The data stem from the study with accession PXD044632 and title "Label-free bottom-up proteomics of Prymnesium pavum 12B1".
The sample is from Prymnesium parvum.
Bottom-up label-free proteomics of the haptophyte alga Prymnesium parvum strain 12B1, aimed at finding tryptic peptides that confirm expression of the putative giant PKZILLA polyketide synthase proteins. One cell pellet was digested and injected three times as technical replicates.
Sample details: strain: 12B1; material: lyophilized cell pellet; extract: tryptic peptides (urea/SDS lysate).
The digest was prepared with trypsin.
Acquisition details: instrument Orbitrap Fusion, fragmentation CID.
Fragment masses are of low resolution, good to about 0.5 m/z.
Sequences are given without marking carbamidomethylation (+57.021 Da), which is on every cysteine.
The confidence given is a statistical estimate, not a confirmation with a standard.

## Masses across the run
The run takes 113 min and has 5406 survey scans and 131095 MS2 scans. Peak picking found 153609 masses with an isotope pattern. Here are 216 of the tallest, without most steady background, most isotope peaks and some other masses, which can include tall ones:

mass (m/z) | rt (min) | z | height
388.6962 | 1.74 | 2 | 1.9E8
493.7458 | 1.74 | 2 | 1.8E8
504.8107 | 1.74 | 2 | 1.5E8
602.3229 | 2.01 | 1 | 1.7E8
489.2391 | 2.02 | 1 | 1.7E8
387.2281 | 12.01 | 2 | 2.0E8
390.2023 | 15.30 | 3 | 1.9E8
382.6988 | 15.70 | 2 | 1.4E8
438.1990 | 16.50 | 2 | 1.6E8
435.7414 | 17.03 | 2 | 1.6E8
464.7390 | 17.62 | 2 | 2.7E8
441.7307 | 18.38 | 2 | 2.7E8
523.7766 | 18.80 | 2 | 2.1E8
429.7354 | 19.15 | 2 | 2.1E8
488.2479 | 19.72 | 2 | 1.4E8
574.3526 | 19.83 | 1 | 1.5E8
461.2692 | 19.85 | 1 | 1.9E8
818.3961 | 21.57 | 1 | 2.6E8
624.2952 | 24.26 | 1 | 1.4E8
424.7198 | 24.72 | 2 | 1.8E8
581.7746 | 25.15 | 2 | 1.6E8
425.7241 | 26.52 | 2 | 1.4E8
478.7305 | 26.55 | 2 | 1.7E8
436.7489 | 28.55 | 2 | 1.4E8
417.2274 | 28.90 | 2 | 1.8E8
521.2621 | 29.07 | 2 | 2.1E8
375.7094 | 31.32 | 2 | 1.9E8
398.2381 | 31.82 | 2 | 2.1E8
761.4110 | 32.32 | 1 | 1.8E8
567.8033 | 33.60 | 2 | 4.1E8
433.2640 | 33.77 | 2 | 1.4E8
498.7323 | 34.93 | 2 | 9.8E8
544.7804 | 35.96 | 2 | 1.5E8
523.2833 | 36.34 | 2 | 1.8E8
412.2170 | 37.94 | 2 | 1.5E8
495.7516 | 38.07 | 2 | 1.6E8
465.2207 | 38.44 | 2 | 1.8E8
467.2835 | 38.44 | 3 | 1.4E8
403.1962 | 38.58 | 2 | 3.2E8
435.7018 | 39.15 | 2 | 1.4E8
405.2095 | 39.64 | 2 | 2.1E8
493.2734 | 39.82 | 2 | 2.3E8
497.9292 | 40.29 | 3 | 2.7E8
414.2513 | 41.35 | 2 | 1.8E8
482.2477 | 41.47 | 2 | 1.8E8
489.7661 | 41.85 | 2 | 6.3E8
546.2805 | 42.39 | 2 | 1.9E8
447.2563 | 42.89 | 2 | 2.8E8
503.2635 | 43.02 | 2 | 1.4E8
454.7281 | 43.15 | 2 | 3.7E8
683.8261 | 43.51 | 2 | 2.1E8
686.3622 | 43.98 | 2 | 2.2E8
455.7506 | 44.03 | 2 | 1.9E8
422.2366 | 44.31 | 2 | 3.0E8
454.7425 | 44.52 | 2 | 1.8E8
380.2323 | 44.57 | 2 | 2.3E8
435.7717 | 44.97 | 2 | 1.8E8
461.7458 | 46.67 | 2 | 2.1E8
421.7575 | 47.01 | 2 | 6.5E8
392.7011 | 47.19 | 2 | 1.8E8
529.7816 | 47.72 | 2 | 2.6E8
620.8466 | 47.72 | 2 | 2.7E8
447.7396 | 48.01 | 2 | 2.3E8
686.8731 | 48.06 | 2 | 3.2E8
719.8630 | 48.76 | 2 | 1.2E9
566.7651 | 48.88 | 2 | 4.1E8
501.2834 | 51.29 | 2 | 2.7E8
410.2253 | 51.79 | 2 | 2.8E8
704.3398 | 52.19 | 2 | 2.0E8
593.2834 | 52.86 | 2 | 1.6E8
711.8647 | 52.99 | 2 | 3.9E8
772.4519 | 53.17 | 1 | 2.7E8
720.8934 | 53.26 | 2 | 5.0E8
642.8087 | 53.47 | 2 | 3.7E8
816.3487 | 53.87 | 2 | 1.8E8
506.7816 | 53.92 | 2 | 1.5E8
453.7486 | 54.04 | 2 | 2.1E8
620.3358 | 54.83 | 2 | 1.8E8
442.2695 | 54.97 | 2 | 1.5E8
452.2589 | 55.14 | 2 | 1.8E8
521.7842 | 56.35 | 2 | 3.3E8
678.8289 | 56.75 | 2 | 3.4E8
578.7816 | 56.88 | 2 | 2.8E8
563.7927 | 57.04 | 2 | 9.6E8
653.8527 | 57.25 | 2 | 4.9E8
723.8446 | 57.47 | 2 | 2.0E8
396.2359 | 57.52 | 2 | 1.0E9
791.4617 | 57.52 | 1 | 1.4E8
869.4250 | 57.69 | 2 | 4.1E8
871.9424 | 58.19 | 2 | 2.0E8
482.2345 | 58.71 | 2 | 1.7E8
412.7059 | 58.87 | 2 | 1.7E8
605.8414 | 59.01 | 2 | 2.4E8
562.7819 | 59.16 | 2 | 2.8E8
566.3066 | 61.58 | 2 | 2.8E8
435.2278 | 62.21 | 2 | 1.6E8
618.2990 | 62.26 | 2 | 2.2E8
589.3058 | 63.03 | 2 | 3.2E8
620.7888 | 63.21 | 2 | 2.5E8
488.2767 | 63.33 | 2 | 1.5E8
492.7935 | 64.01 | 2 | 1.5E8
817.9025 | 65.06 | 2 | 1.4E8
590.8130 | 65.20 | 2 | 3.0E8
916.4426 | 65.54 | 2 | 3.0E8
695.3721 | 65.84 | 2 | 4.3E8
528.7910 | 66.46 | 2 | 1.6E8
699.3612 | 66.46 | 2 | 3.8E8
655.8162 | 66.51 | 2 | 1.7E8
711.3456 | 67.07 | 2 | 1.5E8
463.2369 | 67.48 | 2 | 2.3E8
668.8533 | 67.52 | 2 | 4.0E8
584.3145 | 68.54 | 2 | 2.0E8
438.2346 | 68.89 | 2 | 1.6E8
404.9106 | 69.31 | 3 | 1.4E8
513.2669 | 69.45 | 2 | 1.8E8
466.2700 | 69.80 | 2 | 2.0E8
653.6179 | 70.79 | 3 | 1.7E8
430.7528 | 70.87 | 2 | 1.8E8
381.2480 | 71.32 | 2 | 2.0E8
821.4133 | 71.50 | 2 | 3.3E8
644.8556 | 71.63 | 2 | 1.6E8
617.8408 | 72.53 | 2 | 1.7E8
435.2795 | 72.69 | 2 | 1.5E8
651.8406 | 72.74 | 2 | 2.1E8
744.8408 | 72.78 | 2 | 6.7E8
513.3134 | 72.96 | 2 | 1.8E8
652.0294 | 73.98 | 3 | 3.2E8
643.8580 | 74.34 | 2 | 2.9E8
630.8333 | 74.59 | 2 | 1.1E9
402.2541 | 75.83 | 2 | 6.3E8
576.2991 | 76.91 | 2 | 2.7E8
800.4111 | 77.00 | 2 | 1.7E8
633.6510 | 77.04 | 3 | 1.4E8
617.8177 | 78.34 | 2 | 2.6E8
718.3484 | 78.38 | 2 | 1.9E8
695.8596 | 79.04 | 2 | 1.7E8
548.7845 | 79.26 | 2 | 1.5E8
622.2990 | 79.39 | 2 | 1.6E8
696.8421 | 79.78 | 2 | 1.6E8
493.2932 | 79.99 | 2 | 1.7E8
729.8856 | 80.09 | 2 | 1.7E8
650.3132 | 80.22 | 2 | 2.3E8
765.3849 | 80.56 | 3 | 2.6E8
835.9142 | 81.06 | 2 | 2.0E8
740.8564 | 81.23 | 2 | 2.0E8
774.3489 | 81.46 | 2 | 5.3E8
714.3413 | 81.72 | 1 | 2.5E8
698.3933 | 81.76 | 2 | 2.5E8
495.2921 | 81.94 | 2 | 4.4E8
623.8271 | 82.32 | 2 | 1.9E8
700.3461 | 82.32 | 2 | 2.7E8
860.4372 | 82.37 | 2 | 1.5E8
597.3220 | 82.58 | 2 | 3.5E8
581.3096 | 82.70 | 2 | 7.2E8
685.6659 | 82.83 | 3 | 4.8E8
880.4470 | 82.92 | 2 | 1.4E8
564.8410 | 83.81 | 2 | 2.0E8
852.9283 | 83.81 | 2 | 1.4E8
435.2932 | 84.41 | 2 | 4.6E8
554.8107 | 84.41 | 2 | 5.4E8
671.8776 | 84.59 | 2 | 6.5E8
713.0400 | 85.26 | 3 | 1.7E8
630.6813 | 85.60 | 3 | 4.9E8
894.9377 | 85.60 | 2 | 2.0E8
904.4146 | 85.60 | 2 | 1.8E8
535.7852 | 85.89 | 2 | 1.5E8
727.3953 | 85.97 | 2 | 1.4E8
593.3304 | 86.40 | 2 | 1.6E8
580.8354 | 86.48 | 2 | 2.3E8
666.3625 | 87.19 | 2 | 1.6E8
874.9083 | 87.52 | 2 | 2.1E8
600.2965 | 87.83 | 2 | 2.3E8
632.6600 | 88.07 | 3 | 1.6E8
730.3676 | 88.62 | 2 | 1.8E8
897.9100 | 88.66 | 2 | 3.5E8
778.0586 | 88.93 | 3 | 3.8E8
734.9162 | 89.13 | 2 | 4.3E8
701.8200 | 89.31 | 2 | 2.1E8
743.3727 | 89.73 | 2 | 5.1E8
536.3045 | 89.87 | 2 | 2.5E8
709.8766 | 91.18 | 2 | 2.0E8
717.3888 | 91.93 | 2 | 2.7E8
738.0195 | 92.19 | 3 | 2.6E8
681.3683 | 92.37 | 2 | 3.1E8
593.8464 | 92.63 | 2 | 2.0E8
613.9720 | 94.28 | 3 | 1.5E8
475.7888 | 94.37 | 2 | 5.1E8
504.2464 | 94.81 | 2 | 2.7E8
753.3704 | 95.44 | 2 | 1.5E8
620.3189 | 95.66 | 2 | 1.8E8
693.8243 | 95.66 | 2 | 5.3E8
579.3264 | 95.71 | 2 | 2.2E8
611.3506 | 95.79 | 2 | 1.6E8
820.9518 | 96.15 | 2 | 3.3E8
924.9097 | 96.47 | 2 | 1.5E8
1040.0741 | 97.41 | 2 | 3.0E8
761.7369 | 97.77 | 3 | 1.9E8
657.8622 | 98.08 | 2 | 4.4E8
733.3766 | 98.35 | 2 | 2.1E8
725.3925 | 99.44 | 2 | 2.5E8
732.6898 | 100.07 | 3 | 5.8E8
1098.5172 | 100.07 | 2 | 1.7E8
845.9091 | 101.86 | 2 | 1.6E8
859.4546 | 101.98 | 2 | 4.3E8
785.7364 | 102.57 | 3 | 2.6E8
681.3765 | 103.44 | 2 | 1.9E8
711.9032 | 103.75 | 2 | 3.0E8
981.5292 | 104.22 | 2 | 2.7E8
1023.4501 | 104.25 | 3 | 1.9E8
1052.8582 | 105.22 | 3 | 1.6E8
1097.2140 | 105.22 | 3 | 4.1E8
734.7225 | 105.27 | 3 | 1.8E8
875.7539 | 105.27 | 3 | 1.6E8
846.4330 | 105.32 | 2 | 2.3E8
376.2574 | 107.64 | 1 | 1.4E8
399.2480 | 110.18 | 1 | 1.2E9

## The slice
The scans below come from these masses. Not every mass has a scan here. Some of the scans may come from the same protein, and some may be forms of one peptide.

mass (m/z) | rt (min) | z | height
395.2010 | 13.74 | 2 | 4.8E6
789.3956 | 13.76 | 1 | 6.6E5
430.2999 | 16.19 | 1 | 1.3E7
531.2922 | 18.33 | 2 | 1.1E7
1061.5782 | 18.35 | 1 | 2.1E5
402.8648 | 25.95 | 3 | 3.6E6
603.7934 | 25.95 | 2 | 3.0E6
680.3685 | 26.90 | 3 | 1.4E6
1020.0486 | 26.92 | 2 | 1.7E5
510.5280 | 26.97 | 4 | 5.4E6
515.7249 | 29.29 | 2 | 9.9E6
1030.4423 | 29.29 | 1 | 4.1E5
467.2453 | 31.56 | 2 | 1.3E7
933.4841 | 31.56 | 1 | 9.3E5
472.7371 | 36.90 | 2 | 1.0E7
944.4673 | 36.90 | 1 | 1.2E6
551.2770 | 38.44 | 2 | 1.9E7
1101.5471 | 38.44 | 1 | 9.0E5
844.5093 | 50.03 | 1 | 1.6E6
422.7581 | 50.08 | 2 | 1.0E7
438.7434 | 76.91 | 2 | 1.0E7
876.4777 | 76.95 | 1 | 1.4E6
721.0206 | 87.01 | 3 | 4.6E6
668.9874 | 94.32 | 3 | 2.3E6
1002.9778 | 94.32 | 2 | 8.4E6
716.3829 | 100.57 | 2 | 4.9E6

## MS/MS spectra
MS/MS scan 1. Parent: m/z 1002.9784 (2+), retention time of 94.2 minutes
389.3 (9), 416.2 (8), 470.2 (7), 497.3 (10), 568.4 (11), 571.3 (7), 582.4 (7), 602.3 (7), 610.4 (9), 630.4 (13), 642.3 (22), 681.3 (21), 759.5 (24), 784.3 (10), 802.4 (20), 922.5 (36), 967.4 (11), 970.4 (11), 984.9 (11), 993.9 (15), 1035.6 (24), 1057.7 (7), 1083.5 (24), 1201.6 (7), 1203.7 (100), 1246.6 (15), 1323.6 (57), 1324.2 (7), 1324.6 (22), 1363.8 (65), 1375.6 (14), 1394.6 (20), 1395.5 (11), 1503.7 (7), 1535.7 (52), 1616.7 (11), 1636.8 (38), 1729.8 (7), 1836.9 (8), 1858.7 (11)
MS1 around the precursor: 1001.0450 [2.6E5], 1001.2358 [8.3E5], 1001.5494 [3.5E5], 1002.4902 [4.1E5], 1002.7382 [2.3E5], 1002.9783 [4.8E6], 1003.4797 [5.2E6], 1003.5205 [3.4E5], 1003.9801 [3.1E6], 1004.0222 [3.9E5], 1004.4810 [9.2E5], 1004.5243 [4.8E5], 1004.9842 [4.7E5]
Top hit: APAETGDCPALYEQLLEK
Confidence: confident, 99%
Peak assignments:
  389.3 y3
  470.2 b5
  602.3 y10++
  630.4 y5
  642.3 b7
  759.5 y6
  784.3 b8-H2O
  802.4 b8
  922.5 y7
  967.4 y17++
  970.4 b10
  993.9 prec-H2O++
  1035.6 y8
  1083.5 b11
  1203.7 y10
  1246.6 b12
  1363.8 y11
  1375.6 b13
  1503.7 b14
  1535.7 y13
  1616.7 b15
  1636.8 y14
  1729.8 b16
  1836.9 y16

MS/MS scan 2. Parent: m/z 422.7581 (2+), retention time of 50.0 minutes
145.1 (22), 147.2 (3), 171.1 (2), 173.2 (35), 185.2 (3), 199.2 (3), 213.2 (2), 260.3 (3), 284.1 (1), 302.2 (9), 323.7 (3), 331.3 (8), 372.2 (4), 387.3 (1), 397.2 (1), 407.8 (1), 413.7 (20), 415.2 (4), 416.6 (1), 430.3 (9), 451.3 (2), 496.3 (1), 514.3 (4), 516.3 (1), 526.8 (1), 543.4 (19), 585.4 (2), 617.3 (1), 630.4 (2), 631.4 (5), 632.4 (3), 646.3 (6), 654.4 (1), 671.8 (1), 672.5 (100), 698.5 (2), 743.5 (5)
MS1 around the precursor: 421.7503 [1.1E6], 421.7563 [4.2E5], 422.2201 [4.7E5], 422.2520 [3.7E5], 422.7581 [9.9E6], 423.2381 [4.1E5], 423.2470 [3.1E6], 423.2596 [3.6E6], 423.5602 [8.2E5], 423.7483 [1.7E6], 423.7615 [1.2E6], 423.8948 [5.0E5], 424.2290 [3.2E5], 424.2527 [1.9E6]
Top hit: TAELVALK
Confidence: confident, 99%
Peak assignments:
  145.1 a2
  147.2 y1
  173.2 b2
  260.3 y2
  302.2 b3
  331.3 y3
  372.2 y7++
  413.7 prec-H2O++
  415.2 b4
  430.3 y4
  514.3 b5
  543.4 y5
  585.4 b6
  672.5 y6
  698.5 b7
  743.5 y7

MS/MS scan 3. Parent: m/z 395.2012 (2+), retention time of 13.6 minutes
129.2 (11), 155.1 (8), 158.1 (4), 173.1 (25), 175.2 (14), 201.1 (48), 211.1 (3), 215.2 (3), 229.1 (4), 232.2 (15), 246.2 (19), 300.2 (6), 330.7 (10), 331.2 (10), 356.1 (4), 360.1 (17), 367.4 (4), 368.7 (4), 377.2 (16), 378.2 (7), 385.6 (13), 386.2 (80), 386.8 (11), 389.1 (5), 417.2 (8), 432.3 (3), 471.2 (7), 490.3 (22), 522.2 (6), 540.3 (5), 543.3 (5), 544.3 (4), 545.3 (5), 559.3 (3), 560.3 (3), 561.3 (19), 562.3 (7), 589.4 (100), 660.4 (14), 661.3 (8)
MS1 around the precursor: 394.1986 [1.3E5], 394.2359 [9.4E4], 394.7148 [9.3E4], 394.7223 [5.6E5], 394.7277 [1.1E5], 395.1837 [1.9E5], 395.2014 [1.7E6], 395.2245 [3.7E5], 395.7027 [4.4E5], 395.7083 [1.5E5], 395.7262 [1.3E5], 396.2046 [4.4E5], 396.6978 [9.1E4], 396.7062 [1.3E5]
Top hit: AEVDEVK
Confidence: probable, 90%
Peak assignments:
  129.2 y1-H2O
  173.1 a2
  201.1 b2
  229.1 y2-NH3
  246.2 y2
  300.2 b3
  386.2 prec-H2O++
  490.3 y4
  544.3 b5
  589.4 y5

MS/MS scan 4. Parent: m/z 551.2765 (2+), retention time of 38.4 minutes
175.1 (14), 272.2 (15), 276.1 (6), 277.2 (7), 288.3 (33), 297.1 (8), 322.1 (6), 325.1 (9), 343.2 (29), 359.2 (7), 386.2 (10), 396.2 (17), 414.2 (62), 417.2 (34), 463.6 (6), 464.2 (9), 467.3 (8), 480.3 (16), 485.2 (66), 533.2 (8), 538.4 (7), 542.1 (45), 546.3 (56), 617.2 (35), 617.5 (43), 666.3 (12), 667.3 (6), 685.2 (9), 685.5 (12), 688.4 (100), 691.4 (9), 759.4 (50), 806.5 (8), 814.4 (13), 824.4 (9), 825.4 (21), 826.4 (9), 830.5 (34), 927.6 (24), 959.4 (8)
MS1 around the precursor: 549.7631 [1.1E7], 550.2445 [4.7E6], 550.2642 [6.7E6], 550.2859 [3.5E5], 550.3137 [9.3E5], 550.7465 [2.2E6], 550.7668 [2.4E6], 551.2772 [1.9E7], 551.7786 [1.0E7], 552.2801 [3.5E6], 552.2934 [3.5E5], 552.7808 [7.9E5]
Top hit: AAEAAAAEELR
Confidence: confident, 99%
Peak assignments:
  175.1 y1
  272.2 b3
  288.3 y2
  325.1 b4-H2O
  343.2 b4
  386.2 a5
  396.2 b5-H2O
  414.2 b5
  417.2 y3
  467.3 b6-H2O
  480.3 y9++
  485.2 b6
  538.4 b7-H2O
  542.1 prec-H2O++
  546.3 y4
  617.5 y5
  685.2 b8
  688.4 y6
  759.4 y7
  814.4 b9
  830.5 y8
  927.6 b10
  959.4 y9

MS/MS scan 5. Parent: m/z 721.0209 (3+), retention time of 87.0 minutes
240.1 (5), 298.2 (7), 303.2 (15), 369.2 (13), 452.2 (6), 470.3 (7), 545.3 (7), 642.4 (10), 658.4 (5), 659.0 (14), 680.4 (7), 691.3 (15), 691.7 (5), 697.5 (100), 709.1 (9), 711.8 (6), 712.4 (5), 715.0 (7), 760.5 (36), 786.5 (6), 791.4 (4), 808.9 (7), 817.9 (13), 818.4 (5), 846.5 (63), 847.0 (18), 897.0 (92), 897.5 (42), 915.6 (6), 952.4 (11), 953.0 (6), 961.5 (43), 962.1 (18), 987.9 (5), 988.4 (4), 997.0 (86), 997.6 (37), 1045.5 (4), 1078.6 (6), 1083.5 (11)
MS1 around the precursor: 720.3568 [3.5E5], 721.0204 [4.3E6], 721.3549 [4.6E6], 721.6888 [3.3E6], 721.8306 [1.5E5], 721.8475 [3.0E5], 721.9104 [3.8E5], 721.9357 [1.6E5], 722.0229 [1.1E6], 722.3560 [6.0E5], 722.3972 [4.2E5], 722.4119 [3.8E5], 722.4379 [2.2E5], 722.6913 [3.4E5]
Compared with scan 1, this peptide measures about 156.10 Da heavier. Shared peaks include that scan's b5, b7 and b11. Moved by the same mass, divided by the ion's charge: that scan's y3 to 545.3 (y4 here), y5 to 786.5 (y6 here), y6 to 915.6 (y7 here), y7 to 1078.6 (y8 here), y10++ to 680.4 (y11++ here).
Top hit: APAETGDCPALYEQLLEKR
Confidence: confident, 99%
Peak assignments:
  240.1 b3
  303.2 y2
  369.2 b4
  452.2 b5-H2O
  470.3 b5
  545.3 y4
  642.4 b7
  658.4 y5
  680.4 y11++
  697.5 y18+++
  715.0 prec-H2O+++
  760.5 y12++
  786.5 y6
  817.9 y13++
  846.5 y14++
  897.0 y15++
  915.6 y7
  952.4 b10-H2O or y16-H2O++
  961.5 y16++
  997.0 y17++
  1045.5 y18++
  1078.6 y8
  1083.5 b11

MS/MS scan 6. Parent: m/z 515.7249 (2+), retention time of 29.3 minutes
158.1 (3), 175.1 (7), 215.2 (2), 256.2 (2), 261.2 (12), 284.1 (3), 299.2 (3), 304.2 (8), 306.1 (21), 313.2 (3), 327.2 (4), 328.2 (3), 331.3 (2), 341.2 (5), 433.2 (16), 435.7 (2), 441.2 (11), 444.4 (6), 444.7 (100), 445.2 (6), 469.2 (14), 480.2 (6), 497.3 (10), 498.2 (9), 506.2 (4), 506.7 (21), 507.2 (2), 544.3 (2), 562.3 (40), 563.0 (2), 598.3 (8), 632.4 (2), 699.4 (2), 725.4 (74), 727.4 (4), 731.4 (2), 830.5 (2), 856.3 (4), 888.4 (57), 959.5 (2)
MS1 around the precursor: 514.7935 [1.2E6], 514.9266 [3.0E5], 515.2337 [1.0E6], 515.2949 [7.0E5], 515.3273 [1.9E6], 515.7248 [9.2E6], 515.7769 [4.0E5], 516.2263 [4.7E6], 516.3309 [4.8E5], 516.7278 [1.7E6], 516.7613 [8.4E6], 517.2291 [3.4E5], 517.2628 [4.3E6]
Top hit: AAYYEEER
Confidence: confident, 99%
Peak assignments:
  158.1 y1-NH3
  175.1 y1
  304.2 y2
  306.1 b3
  433.2 y3
  441.2 a4
  444.7 y6++
  469.2 b4
  480.2 y7++
  506.7 prec-H2O++
  544.3 y4-H2O
  562.3 y4
  598.3 b5
  725.4 y5
  727.4 b6
  856.3 b7
  888.4 y6

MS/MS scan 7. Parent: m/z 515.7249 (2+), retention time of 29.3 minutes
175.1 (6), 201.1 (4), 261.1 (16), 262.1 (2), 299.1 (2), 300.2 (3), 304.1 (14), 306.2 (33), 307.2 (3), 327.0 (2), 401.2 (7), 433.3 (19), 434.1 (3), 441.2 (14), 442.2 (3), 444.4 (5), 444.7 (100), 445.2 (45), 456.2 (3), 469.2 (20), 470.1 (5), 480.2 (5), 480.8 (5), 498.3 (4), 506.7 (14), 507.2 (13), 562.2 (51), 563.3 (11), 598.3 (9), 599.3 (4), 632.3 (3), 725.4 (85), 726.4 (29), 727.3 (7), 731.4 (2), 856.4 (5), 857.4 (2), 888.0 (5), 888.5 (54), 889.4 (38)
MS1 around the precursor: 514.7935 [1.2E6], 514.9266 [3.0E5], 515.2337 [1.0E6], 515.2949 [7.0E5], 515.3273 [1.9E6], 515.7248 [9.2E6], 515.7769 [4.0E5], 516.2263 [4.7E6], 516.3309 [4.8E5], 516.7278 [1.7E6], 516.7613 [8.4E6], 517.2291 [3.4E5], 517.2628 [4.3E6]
The same precursor as scan 6 and at about the same time. Recurring here: that scan's y1, y2, y3, y4, y5, y6, y6++ and y7++.
Top hit: AAYYEEER
Confidence: confident, 99%
Peak assignments:
  175.1 y1
  304.1 y2
  306.2 b3
  433.3 y3
  434.1 y3 isotope
  441.2 a4
  444.7 y6++
  469.2 b4
  470.1 b4 isotope
  480.2 y7++
  506.7 prec-H2O++
  562.2 y4
  563.3 y4 isotope
  598.3 b5
  599.3 b5 isotope
  725.4 y5
  726.4 y5 isotope
  856.4 b7
  857.4 b7 isotope
  888.5 y6
  889.4 y6 isotope

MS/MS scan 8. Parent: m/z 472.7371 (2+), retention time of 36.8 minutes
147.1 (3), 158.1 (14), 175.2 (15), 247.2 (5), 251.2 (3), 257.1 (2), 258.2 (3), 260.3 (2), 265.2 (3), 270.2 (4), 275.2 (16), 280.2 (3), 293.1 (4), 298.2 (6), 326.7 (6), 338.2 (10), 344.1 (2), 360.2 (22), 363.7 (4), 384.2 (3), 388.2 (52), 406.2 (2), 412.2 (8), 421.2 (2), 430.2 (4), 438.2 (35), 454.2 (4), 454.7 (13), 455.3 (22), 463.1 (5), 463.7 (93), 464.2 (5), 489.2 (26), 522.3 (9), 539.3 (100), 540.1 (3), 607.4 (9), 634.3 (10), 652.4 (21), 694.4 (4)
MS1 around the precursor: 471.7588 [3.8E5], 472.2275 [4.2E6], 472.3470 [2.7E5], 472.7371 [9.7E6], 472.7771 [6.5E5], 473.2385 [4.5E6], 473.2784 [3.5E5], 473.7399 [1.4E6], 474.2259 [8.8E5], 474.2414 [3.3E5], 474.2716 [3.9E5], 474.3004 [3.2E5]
Top hit: EYITYQK
Confidence: confident, 99%
Peak assignments:
  147.1 y1
  257.1 y2-H2O
  258.2 y2-NH3
  265.2 a2
  270.2 y4++
  275.2 y2
  293.1 b2
  326.7 y5++
  388.2 b3-H2O
  406.2 b3
  421.2 y3-NH3
  438.2 y3
  463.7 prec-H2O++
  489.2 b4-H2O
  522.3 y4-NH3
  539.3 y4
  634.3 y5-H2O
  652.4 y5

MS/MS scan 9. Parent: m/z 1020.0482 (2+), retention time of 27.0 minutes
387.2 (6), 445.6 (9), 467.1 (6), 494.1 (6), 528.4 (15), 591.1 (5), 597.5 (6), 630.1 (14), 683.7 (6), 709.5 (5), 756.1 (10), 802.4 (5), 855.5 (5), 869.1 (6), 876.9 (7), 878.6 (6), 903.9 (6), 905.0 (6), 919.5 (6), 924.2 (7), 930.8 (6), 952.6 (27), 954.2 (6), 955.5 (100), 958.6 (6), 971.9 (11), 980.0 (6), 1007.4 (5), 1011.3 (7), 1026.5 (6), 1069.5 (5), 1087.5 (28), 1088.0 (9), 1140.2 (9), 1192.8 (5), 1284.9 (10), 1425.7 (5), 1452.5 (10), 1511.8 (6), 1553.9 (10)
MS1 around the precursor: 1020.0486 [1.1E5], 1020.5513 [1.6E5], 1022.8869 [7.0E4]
Top hit: KVEEKEESKPVEVPQGVK
Confidence: probable, 90%
Peak assignments:
  528.4 y5
  597.5 b5-NH3
  869.1 b15++
  952.6 y9
  1069.5 b9-H2O
  1087.5 b9
  1425.7 y13
  1511.8 b13
  1553.9 y14

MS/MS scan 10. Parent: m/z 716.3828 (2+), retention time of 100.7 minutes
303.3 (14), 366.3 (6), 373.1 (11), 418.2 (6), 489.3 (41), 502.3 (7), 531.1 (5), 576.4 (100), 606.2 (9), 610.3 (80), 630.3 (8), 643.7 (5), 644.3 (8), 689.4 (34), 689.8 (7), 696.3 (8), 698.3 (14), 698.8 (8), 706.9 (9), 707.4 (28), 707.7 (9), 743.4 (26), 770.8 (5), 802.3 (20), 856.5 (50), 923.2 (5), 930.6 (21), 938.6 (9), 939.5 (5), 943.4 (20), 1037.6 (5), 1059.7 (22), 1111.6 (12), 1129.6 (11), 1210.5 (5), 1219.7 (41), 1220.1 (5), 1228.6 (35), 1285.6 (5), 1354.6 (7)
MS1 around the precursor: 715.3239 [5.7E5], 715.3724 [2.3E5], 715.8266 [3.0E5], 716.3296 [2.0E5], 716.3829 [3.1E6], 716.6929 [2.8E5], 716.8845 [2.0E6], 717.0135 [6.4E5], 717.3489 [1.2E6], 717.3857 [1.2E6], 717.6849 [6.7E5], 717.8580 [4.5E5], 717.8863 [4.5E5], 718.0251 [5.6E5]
Top hit: LVCEQLISWVGK
Confidence: confident, 99%
Peak assignments:
  303.3 y3
  373.1 b3
  489.3 y4
  502.3 b4
  576.4 y5
  610.3 y10++
  630.3 b5
  689.4 y6
  707.4 prec-H2O++
  743.4 b6
  802.3 y7
  856.5 b7
  930.6 y8
  943.4 b8
  1059.7 y9
  1111.6 b9-H2O
  1129.6 b9
  1210.5 b10-H2O
  1219.7 y10
  1228.6 b10
  1285.6 b11

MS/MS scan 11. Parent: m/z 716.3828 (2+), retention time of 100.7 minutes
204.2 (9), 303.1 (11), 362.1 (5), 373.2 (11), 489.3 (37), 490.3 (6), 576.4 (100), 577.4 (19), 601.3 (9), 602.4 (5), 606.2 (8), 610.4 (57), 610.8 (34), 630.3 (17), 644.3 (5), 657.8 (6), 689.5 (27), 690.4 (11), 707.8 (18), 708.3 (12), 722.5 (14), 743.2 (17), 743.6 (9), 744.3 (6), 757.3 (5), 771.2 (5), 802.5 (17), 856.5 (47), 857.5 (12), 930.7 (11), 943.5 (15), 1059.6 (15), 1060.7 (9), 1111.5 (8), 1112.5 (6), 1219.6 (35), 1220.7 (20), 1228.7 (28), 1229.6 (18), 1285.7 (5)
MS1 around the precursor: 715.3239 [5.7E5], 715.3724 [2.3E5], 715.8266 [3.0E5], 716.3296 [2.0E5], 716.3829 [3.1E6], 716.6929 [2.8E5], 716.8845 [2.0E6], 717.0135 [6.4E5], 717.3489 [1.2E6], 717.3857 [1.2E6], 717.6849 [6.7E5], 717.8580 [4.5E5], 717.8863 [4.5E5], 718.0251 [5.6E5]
Same precursor as scan 10 and at about the same time. Shared peaks include that scan's y4, y5, y6, y7, y8, y9, y10 and y10++.
Top hit: LVCEQLISWVGK
Confidence: confident, 99%
Peak assignments:
  204.2 y2
  303.1 y3
  373.2 b3
  489.3 y4
  490.3 y4 isotope
  576.4 y5
  577.4 y5 isotope
  601.3 y10-H2O++
  610.4 y10++
  630.3 b5
  689.5 y6
  690.4 y6 isotope
  743.2 b6
  802.5 y7
  856.5 b7
  857.5 b7 isotope
  930.7 y8
  943.5 b8
  1059.6 y9
  1060.7 y9 isotope
  1111.5 b9-H2O
  1219.6 y10
  1220.7 y10 isotope
  1228.7 b10
  1229.6 b10 isotope
  1285.7 b11

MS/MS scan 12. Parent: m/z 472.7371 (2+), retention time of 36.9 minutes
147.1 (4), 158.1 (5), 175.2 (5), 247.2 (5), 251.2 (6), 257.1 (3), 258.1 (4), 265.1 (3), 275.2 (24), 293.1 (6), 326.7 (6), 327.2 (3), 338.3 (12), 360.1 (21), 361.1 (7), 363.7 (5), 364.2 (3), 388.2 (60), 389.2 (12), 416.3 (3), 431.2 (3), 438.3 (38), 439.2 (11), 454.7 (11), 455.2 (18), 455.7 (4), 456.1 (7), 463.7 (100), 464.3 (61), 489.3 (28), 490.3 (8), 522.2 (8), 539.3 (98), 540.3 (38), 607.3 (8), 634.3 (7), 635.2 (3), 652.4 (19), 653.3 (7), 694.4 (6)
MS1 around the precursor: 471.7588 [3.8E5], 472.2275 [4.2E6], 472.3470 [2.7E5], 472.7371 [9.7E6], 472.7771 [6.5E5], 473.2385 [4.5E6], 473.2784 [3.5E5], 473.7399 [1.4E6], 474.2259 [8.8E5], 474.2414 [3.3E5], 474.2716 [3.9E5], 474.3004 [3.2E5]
The same precursor as scan 8 and at about the same time. The peaks in common include scan 8's b2, y1, y2, y3, y4, y5 and y5++.
Top hit: EYITYQK
Confidence: confident, 98%
Peak assignments:
  147.1 y1
  257.1 y2-H2O
  258.1 y2-NH3
  265.1 a2
  275.2 y2
  293.1 b2
  326.7 y5++
  388.2 b3-H2O
  389.2 b3-H2O isotope
  438.3 y3
  439.2 y3 isotope
  463.7 prec-H2O++
  489.3 b4-H2O
  490.3 b4-H2O isotope
  522.2 y4-NH3
  539.3 y4
  540.3 y4 isotope
  634.3 y5-H2O
  635.2 y5-H2O isotope
  652.4 y5
  653.3 y5 isotope

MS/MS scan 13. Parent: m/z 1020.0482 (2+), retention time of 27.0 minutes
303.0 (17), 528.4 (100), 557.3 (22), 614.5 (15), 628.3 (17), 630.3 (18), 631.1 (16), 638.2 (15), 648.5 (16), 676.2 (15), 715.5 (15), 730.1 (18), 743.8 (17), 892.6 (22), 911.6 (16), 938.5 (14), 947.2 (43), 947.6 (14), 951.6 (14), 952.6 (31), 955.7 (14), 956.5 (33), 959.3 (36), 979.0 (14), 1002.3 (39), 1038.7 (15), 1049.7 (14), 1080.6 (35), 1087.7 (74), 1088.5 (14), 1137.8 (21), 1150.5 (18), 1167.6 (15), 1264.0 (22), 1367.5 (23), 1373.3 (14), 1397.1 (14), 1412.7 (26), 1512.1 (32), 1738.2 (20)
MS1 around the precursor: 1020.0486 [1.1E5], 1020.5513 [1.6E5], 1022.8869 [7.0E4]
Same precursor as scan 9 and at about the same time. Shared peaks include that scan's b9, b13, y5 and y9.
Top hit: KVEEKEESKPVEVPQGVK
Confidence: confident, 99%
Peak assignments:
  303.0 y3
  528.4 y5
  614.5 b5
  715.5 a6
  947.2 b17++ or y17-H2O++
  952.6 y9
  956.5 y17++
  959.3 b8
  1080.6 y10
  1087.7 b9
  1088.5 b9 isotope
  1167.6 y11 or b10-NH3
  1412.7 b12
  1512.1 b13

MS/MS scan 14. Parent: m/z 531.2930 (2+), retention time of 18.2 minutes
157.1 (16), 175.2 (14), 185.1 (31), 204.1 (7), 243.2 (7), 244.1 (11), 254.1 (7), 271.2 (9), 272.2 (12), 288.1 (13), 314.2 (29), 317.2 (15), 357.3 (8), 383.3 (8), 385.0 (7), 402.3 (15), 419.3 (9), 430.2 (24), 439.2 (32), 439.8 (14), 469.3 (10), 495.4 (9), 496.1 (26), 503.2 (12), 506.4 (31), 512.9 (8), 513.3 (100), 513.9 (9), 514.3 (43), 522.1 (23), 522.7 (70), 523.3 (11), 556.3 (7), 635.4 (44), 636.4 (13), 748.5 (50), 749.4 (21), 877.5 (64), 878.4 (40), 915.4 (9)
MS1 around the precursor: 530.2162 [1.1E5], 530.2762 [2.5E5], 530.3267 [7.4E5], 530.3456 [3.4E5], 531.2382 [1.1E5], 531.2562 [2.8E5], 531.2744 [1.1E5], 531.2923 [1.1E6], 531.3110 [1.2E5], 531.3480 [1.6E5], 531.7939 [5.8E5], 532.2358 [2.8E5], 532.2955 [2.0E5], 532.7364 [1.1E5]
Top hit: ALELESSGKK
Confidence: confident, 99%
Peak assignments:
  157.1 a2
  185.1 b2
  254.1 y5++
  314.2 b3
  402.3 y4-NH3
  419.3 y4
  430.2 y8-H2O++
  439.2 y8++
  506.4 y5
  522.7 prec-H2O++
  556.3 b5
  635.4 y6
  636.4 y6 isotope
  748.5 y7
  749.4 y7 isotope
  877.5 y8
  878.4 y8 isotope
  915.4 b9

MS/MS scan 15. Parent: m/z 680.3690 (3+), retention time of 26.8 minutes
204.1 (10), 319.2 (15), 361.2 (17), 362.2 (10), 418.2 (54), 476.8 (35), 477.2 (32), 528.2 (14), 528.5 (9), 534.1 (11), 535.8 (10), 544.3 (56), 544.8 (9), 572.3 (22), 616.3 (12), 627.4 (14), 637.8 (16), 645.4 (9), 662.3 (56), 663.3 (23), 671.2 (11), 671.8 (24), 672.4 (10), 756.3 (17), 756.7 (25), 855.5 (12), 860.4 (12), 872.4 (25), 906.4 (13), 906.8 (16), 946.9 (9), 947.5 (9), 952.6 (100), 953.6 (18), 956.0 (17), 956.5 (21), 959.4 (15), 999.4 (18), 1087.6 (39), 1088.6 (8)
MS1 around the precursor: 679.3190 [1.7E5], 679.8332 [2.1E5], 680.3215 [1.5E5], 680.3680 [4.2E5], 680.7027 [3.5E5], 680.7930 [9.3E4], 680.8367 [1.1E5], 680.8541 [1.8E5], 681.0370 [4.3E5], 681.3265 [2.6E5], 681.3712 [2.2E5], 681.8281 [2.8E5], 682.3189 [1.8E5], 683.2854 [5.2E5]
The same neutral mass as scan 9, at another charge and at about the same time. The peaks in common include that scan's b9, y5 and y9.
Top hit: KVEEKEESKPVEVPQGVK
Confidence: confident, 99%
Peak assignments:
  361.2 y10+++
  476.8 y9++
  528.2 y5
  544.3 b9++
  627.4 y6
  637.8 y17+++
  756.3 y7
  756.7 b13++
  855.5 y8
  872.4 b7
  906.8 y16++
  946.9 b17++ or y17-H2O++
  952.6 y9
  953.6 y9 isotope
  956.5 y17++
  959.4 b8
  1087.6 b9
  1088.6 b9 isotope

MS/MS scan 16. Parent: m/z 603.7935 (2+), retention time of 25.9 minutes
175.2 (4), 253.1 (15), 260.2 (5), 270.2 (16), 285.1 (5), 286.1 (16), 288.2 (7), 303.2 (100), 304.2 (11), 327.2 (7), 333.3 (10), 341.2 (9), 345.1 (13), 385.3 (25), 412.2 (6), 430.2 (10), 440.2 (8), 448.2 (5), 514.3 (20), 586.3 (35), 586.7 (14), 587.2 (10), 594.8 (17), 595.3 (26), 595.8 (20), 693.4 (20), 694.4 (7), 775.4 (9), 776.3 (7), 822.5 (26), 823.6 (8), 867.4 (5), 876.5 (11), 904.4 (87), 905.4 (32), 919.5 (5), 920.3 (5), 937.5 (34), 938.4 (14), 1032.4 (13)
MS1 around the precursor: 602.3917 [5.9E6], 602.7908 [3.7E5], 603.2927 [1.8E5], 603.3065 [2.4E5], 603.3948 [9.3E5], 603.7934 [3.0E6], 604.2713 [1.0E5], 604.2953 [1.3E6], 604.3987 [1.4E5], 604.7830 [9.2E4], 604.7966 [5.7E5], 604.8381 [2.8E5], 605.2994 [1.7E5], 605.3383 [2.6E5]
Top hit: IRDEFNEQR
Confidence: confident, 99%
Peak assignments:
  175.2 y1
  253.1 b2-NH3
  270.2 b2
  285.1 y2-H2O
  286.1 y2-NH3
  303.2 y2
  385.3 b3
  514.3 b4
  594.8 prec-H2O++
  595.8 prec-NH3++
  693.4 y5
  694.4 y5 isotope
  775.4 b6
  822.5 y6
  823.6 y6 isotope
  876.5 a7
  904.4 b7
  905.4 b7 isotope
  919.5 y7-H2O
  920.3 y7-NH3
  937.5 y7
  938.4 y7 isotope
  1032.4 b8

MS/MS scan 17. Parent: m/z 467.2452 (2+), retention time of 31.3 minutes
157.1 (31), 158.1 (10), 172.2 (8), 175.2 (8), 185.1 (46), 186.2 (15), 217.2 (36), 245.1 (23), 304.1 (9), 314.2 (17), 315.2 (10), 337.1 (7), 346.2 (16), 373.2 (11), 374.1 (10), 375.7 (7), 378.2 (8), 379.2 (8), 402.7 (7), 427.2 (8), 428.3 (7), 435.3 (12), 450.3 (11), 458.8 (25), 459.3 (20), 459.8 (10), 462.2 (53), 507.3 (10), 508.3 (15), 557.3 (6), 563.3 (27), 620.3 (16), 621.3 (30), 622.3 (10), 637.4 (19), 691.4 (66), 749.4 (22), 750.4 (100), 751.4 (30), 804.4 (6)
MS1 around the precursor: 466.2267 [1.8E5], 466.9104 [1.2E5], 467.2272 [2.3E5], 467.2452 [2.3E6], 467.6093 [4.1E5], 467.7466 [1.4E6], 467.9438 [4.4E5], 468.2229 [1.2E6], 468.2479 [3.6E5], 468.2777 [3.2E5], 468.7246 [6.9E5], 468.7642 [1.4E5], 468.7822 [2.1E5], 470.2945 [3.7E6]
Relative to scan 14, the neutral mass is about 128.10 Da lighter. Recurring here: scan 14's b2 and b3. Shifted by that mass: that scan's y5 to 378.2 (y4 here), y6 to 507.3 (y5 here), y7 to 620.3 (y6 here), y8 to 749.4 (y7 here).
Top hit: ALELESSGK
Confidence: confident, 99%
Peak assignments:
  157.1 a2
  185.1 b2
  314.2 b3
  375.7 y7++
  378.2 y4
  427.2 b4
  507.3 y5
  620.3 y6
  749.4 y7

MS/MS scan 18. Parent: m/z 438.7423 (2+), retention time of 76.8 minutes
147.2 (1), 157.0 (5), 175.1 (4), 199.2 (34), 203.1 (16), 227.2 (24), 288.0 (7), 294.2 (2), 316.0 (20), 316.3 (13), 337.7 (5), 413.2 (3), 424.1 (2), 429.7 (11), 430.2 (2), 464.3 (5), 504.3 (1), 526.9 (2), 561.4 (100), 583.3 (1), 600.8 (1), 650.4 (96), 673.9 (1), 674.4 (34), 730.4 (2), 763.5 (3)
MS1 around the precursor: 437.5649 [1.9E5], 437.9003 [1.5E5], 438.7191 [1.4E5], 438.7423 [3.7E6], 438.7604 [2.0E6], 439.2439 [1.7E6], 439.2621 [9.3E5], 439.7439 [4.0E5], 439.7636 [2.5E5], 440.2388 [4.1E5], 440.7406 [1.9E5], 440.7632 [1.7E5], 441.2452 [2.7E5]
Top hit: SDIPGLFK
Confidence: confident, 99%
Peak assignments:
  147.2 y1
  175.1 a2
  203.1 b2
  294.2 y2
  316.3 b3
  337.7 y6++
  413.2 b4
  429.7 prec-H2O++
  464.3 y4
  561.4 y5
  583.3 b6
  674.4 y6
  730.4 b7

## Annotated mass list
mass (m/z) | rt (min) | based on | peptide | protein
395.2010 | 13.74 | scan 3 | AEVDEVK | Centrosomal protein of 162 kDa (A0AB34JYA7)
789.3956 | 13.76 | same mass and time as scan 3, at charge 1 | AEVDEVK | Centrosomal protein of 162 kDa (A0AB34JYA7)
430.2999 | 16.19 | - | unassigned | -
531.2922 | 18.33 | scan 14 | ALELESSGKK | Centrosomal protein of 162 kDa (A0AB34JYA7)
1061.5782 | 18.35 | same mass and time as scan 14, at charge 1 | ALELESSGKK | Centrosomal protein of 162 kDa (A0AB34JYA7)
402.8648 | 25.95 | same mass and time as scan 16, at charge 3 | IRDEFNEQR | Centrosomal protein of 162 kDa (A0AB34JYA7)
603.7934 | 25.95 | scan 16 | IRDEFNEQR | Centrosomal protein of 162 kDa (A0AB34JYA7)
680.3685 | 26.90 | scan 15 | KVEEKEESKPVEVPQGVK | Centrosomal protein of 162 kDa (A0AB34JYA7)
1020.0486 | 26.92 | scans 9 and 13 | KVEEKEESKPVEVPQGVK | Centrosomal protein of 162 kDa (A0AB34JYA7)
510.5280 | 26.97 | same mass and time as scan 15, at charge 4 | KVEEKEESKPVEVPQGVK | Centrosomal protein of 162 kDa (A0AB34JYA7)
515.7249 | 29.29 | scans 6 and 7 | AAYYEEER | Centrosomal protein of 162 kDa (A0AB34JYA7)
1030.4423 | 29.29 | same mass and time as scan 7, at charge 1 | AAYYEEER | Centrosomal protein of 162 kDa (A0AB34JYA7)
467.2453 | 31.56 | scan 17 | ALELESSGK | Centrosomal protein of 162 kDa (A0AB34JYA7)
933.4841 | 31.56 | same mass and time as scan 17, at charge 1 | ALELESSGK | Centrosomal protein of 162 kDa (A0AB34JYA7)
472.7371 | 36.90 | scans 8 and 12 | EYITYQK | Centrosomal protein of 162 kDa (A0AB34JYA7)
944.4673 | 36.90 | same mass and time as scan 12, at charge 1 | EYITYQK | Centrosomal protein of 162 kDa (A0AB34JYA7)
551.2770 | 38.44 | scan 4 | AAEAAAAEELR | Centrosomal protein of 162 kDa (A0AB34JYA7)
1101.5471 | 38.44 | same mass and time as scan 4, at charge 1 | AAEAAAAEELR | Centrosomal protein of 162 kDa (A0AB34JYA7)
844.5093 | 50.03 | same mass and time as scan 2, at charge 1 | TAELVALK | Centrosomal protein of 162 kDa (A0AB34JYA7)
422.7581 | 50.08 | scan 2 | TAELVALK | Centrosomal protein of 162 kDa (A0AB34JYA7)
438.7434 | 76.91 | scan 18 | SDIPGLFK | Centrosomal protein of 162 kDa (A0AB34JYA7)
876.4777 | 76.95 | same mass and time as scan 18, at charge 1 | SDIPGLFK | Centrosomal protein of 162 kDa (A0AB34JYA7)
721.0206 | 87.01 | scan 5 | APAETGDCPALYEQLLEKR | Centrosomal protein of 162 kDa (A0AB34JYA7)
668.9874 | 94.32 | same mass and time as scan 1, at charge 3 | APAETGDCPALYEQLLEK | Centrosomal protein of 162 kDa (A0AB34JYA7)
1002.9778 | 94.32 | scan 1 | APAETGDCPALYEQLLEK | Centrosomal protein of 162 kDa (A0AB34JYA7)
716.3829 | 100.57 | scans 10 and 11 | LVCEQLISWVGK | Centrosomal protein of 162 kDa (A0AB34JYA7)

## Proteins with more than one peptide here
- Scans 1, 2, 3, 4, 5, 6, 7, 8, 9, 10, 11, 12, 13, 14, 15, 16, 17 and 18: 13 peptides of Centrosomal protein of 162 kDa (AB1Y20_020749, A0AB34JYA7). These scans cover residues 203-210, 218-224, 232-239, 258-266, 268-274, 292-299, 317-328, 333-350, 409-427, 476-486 and 490-499 of its 799 residues.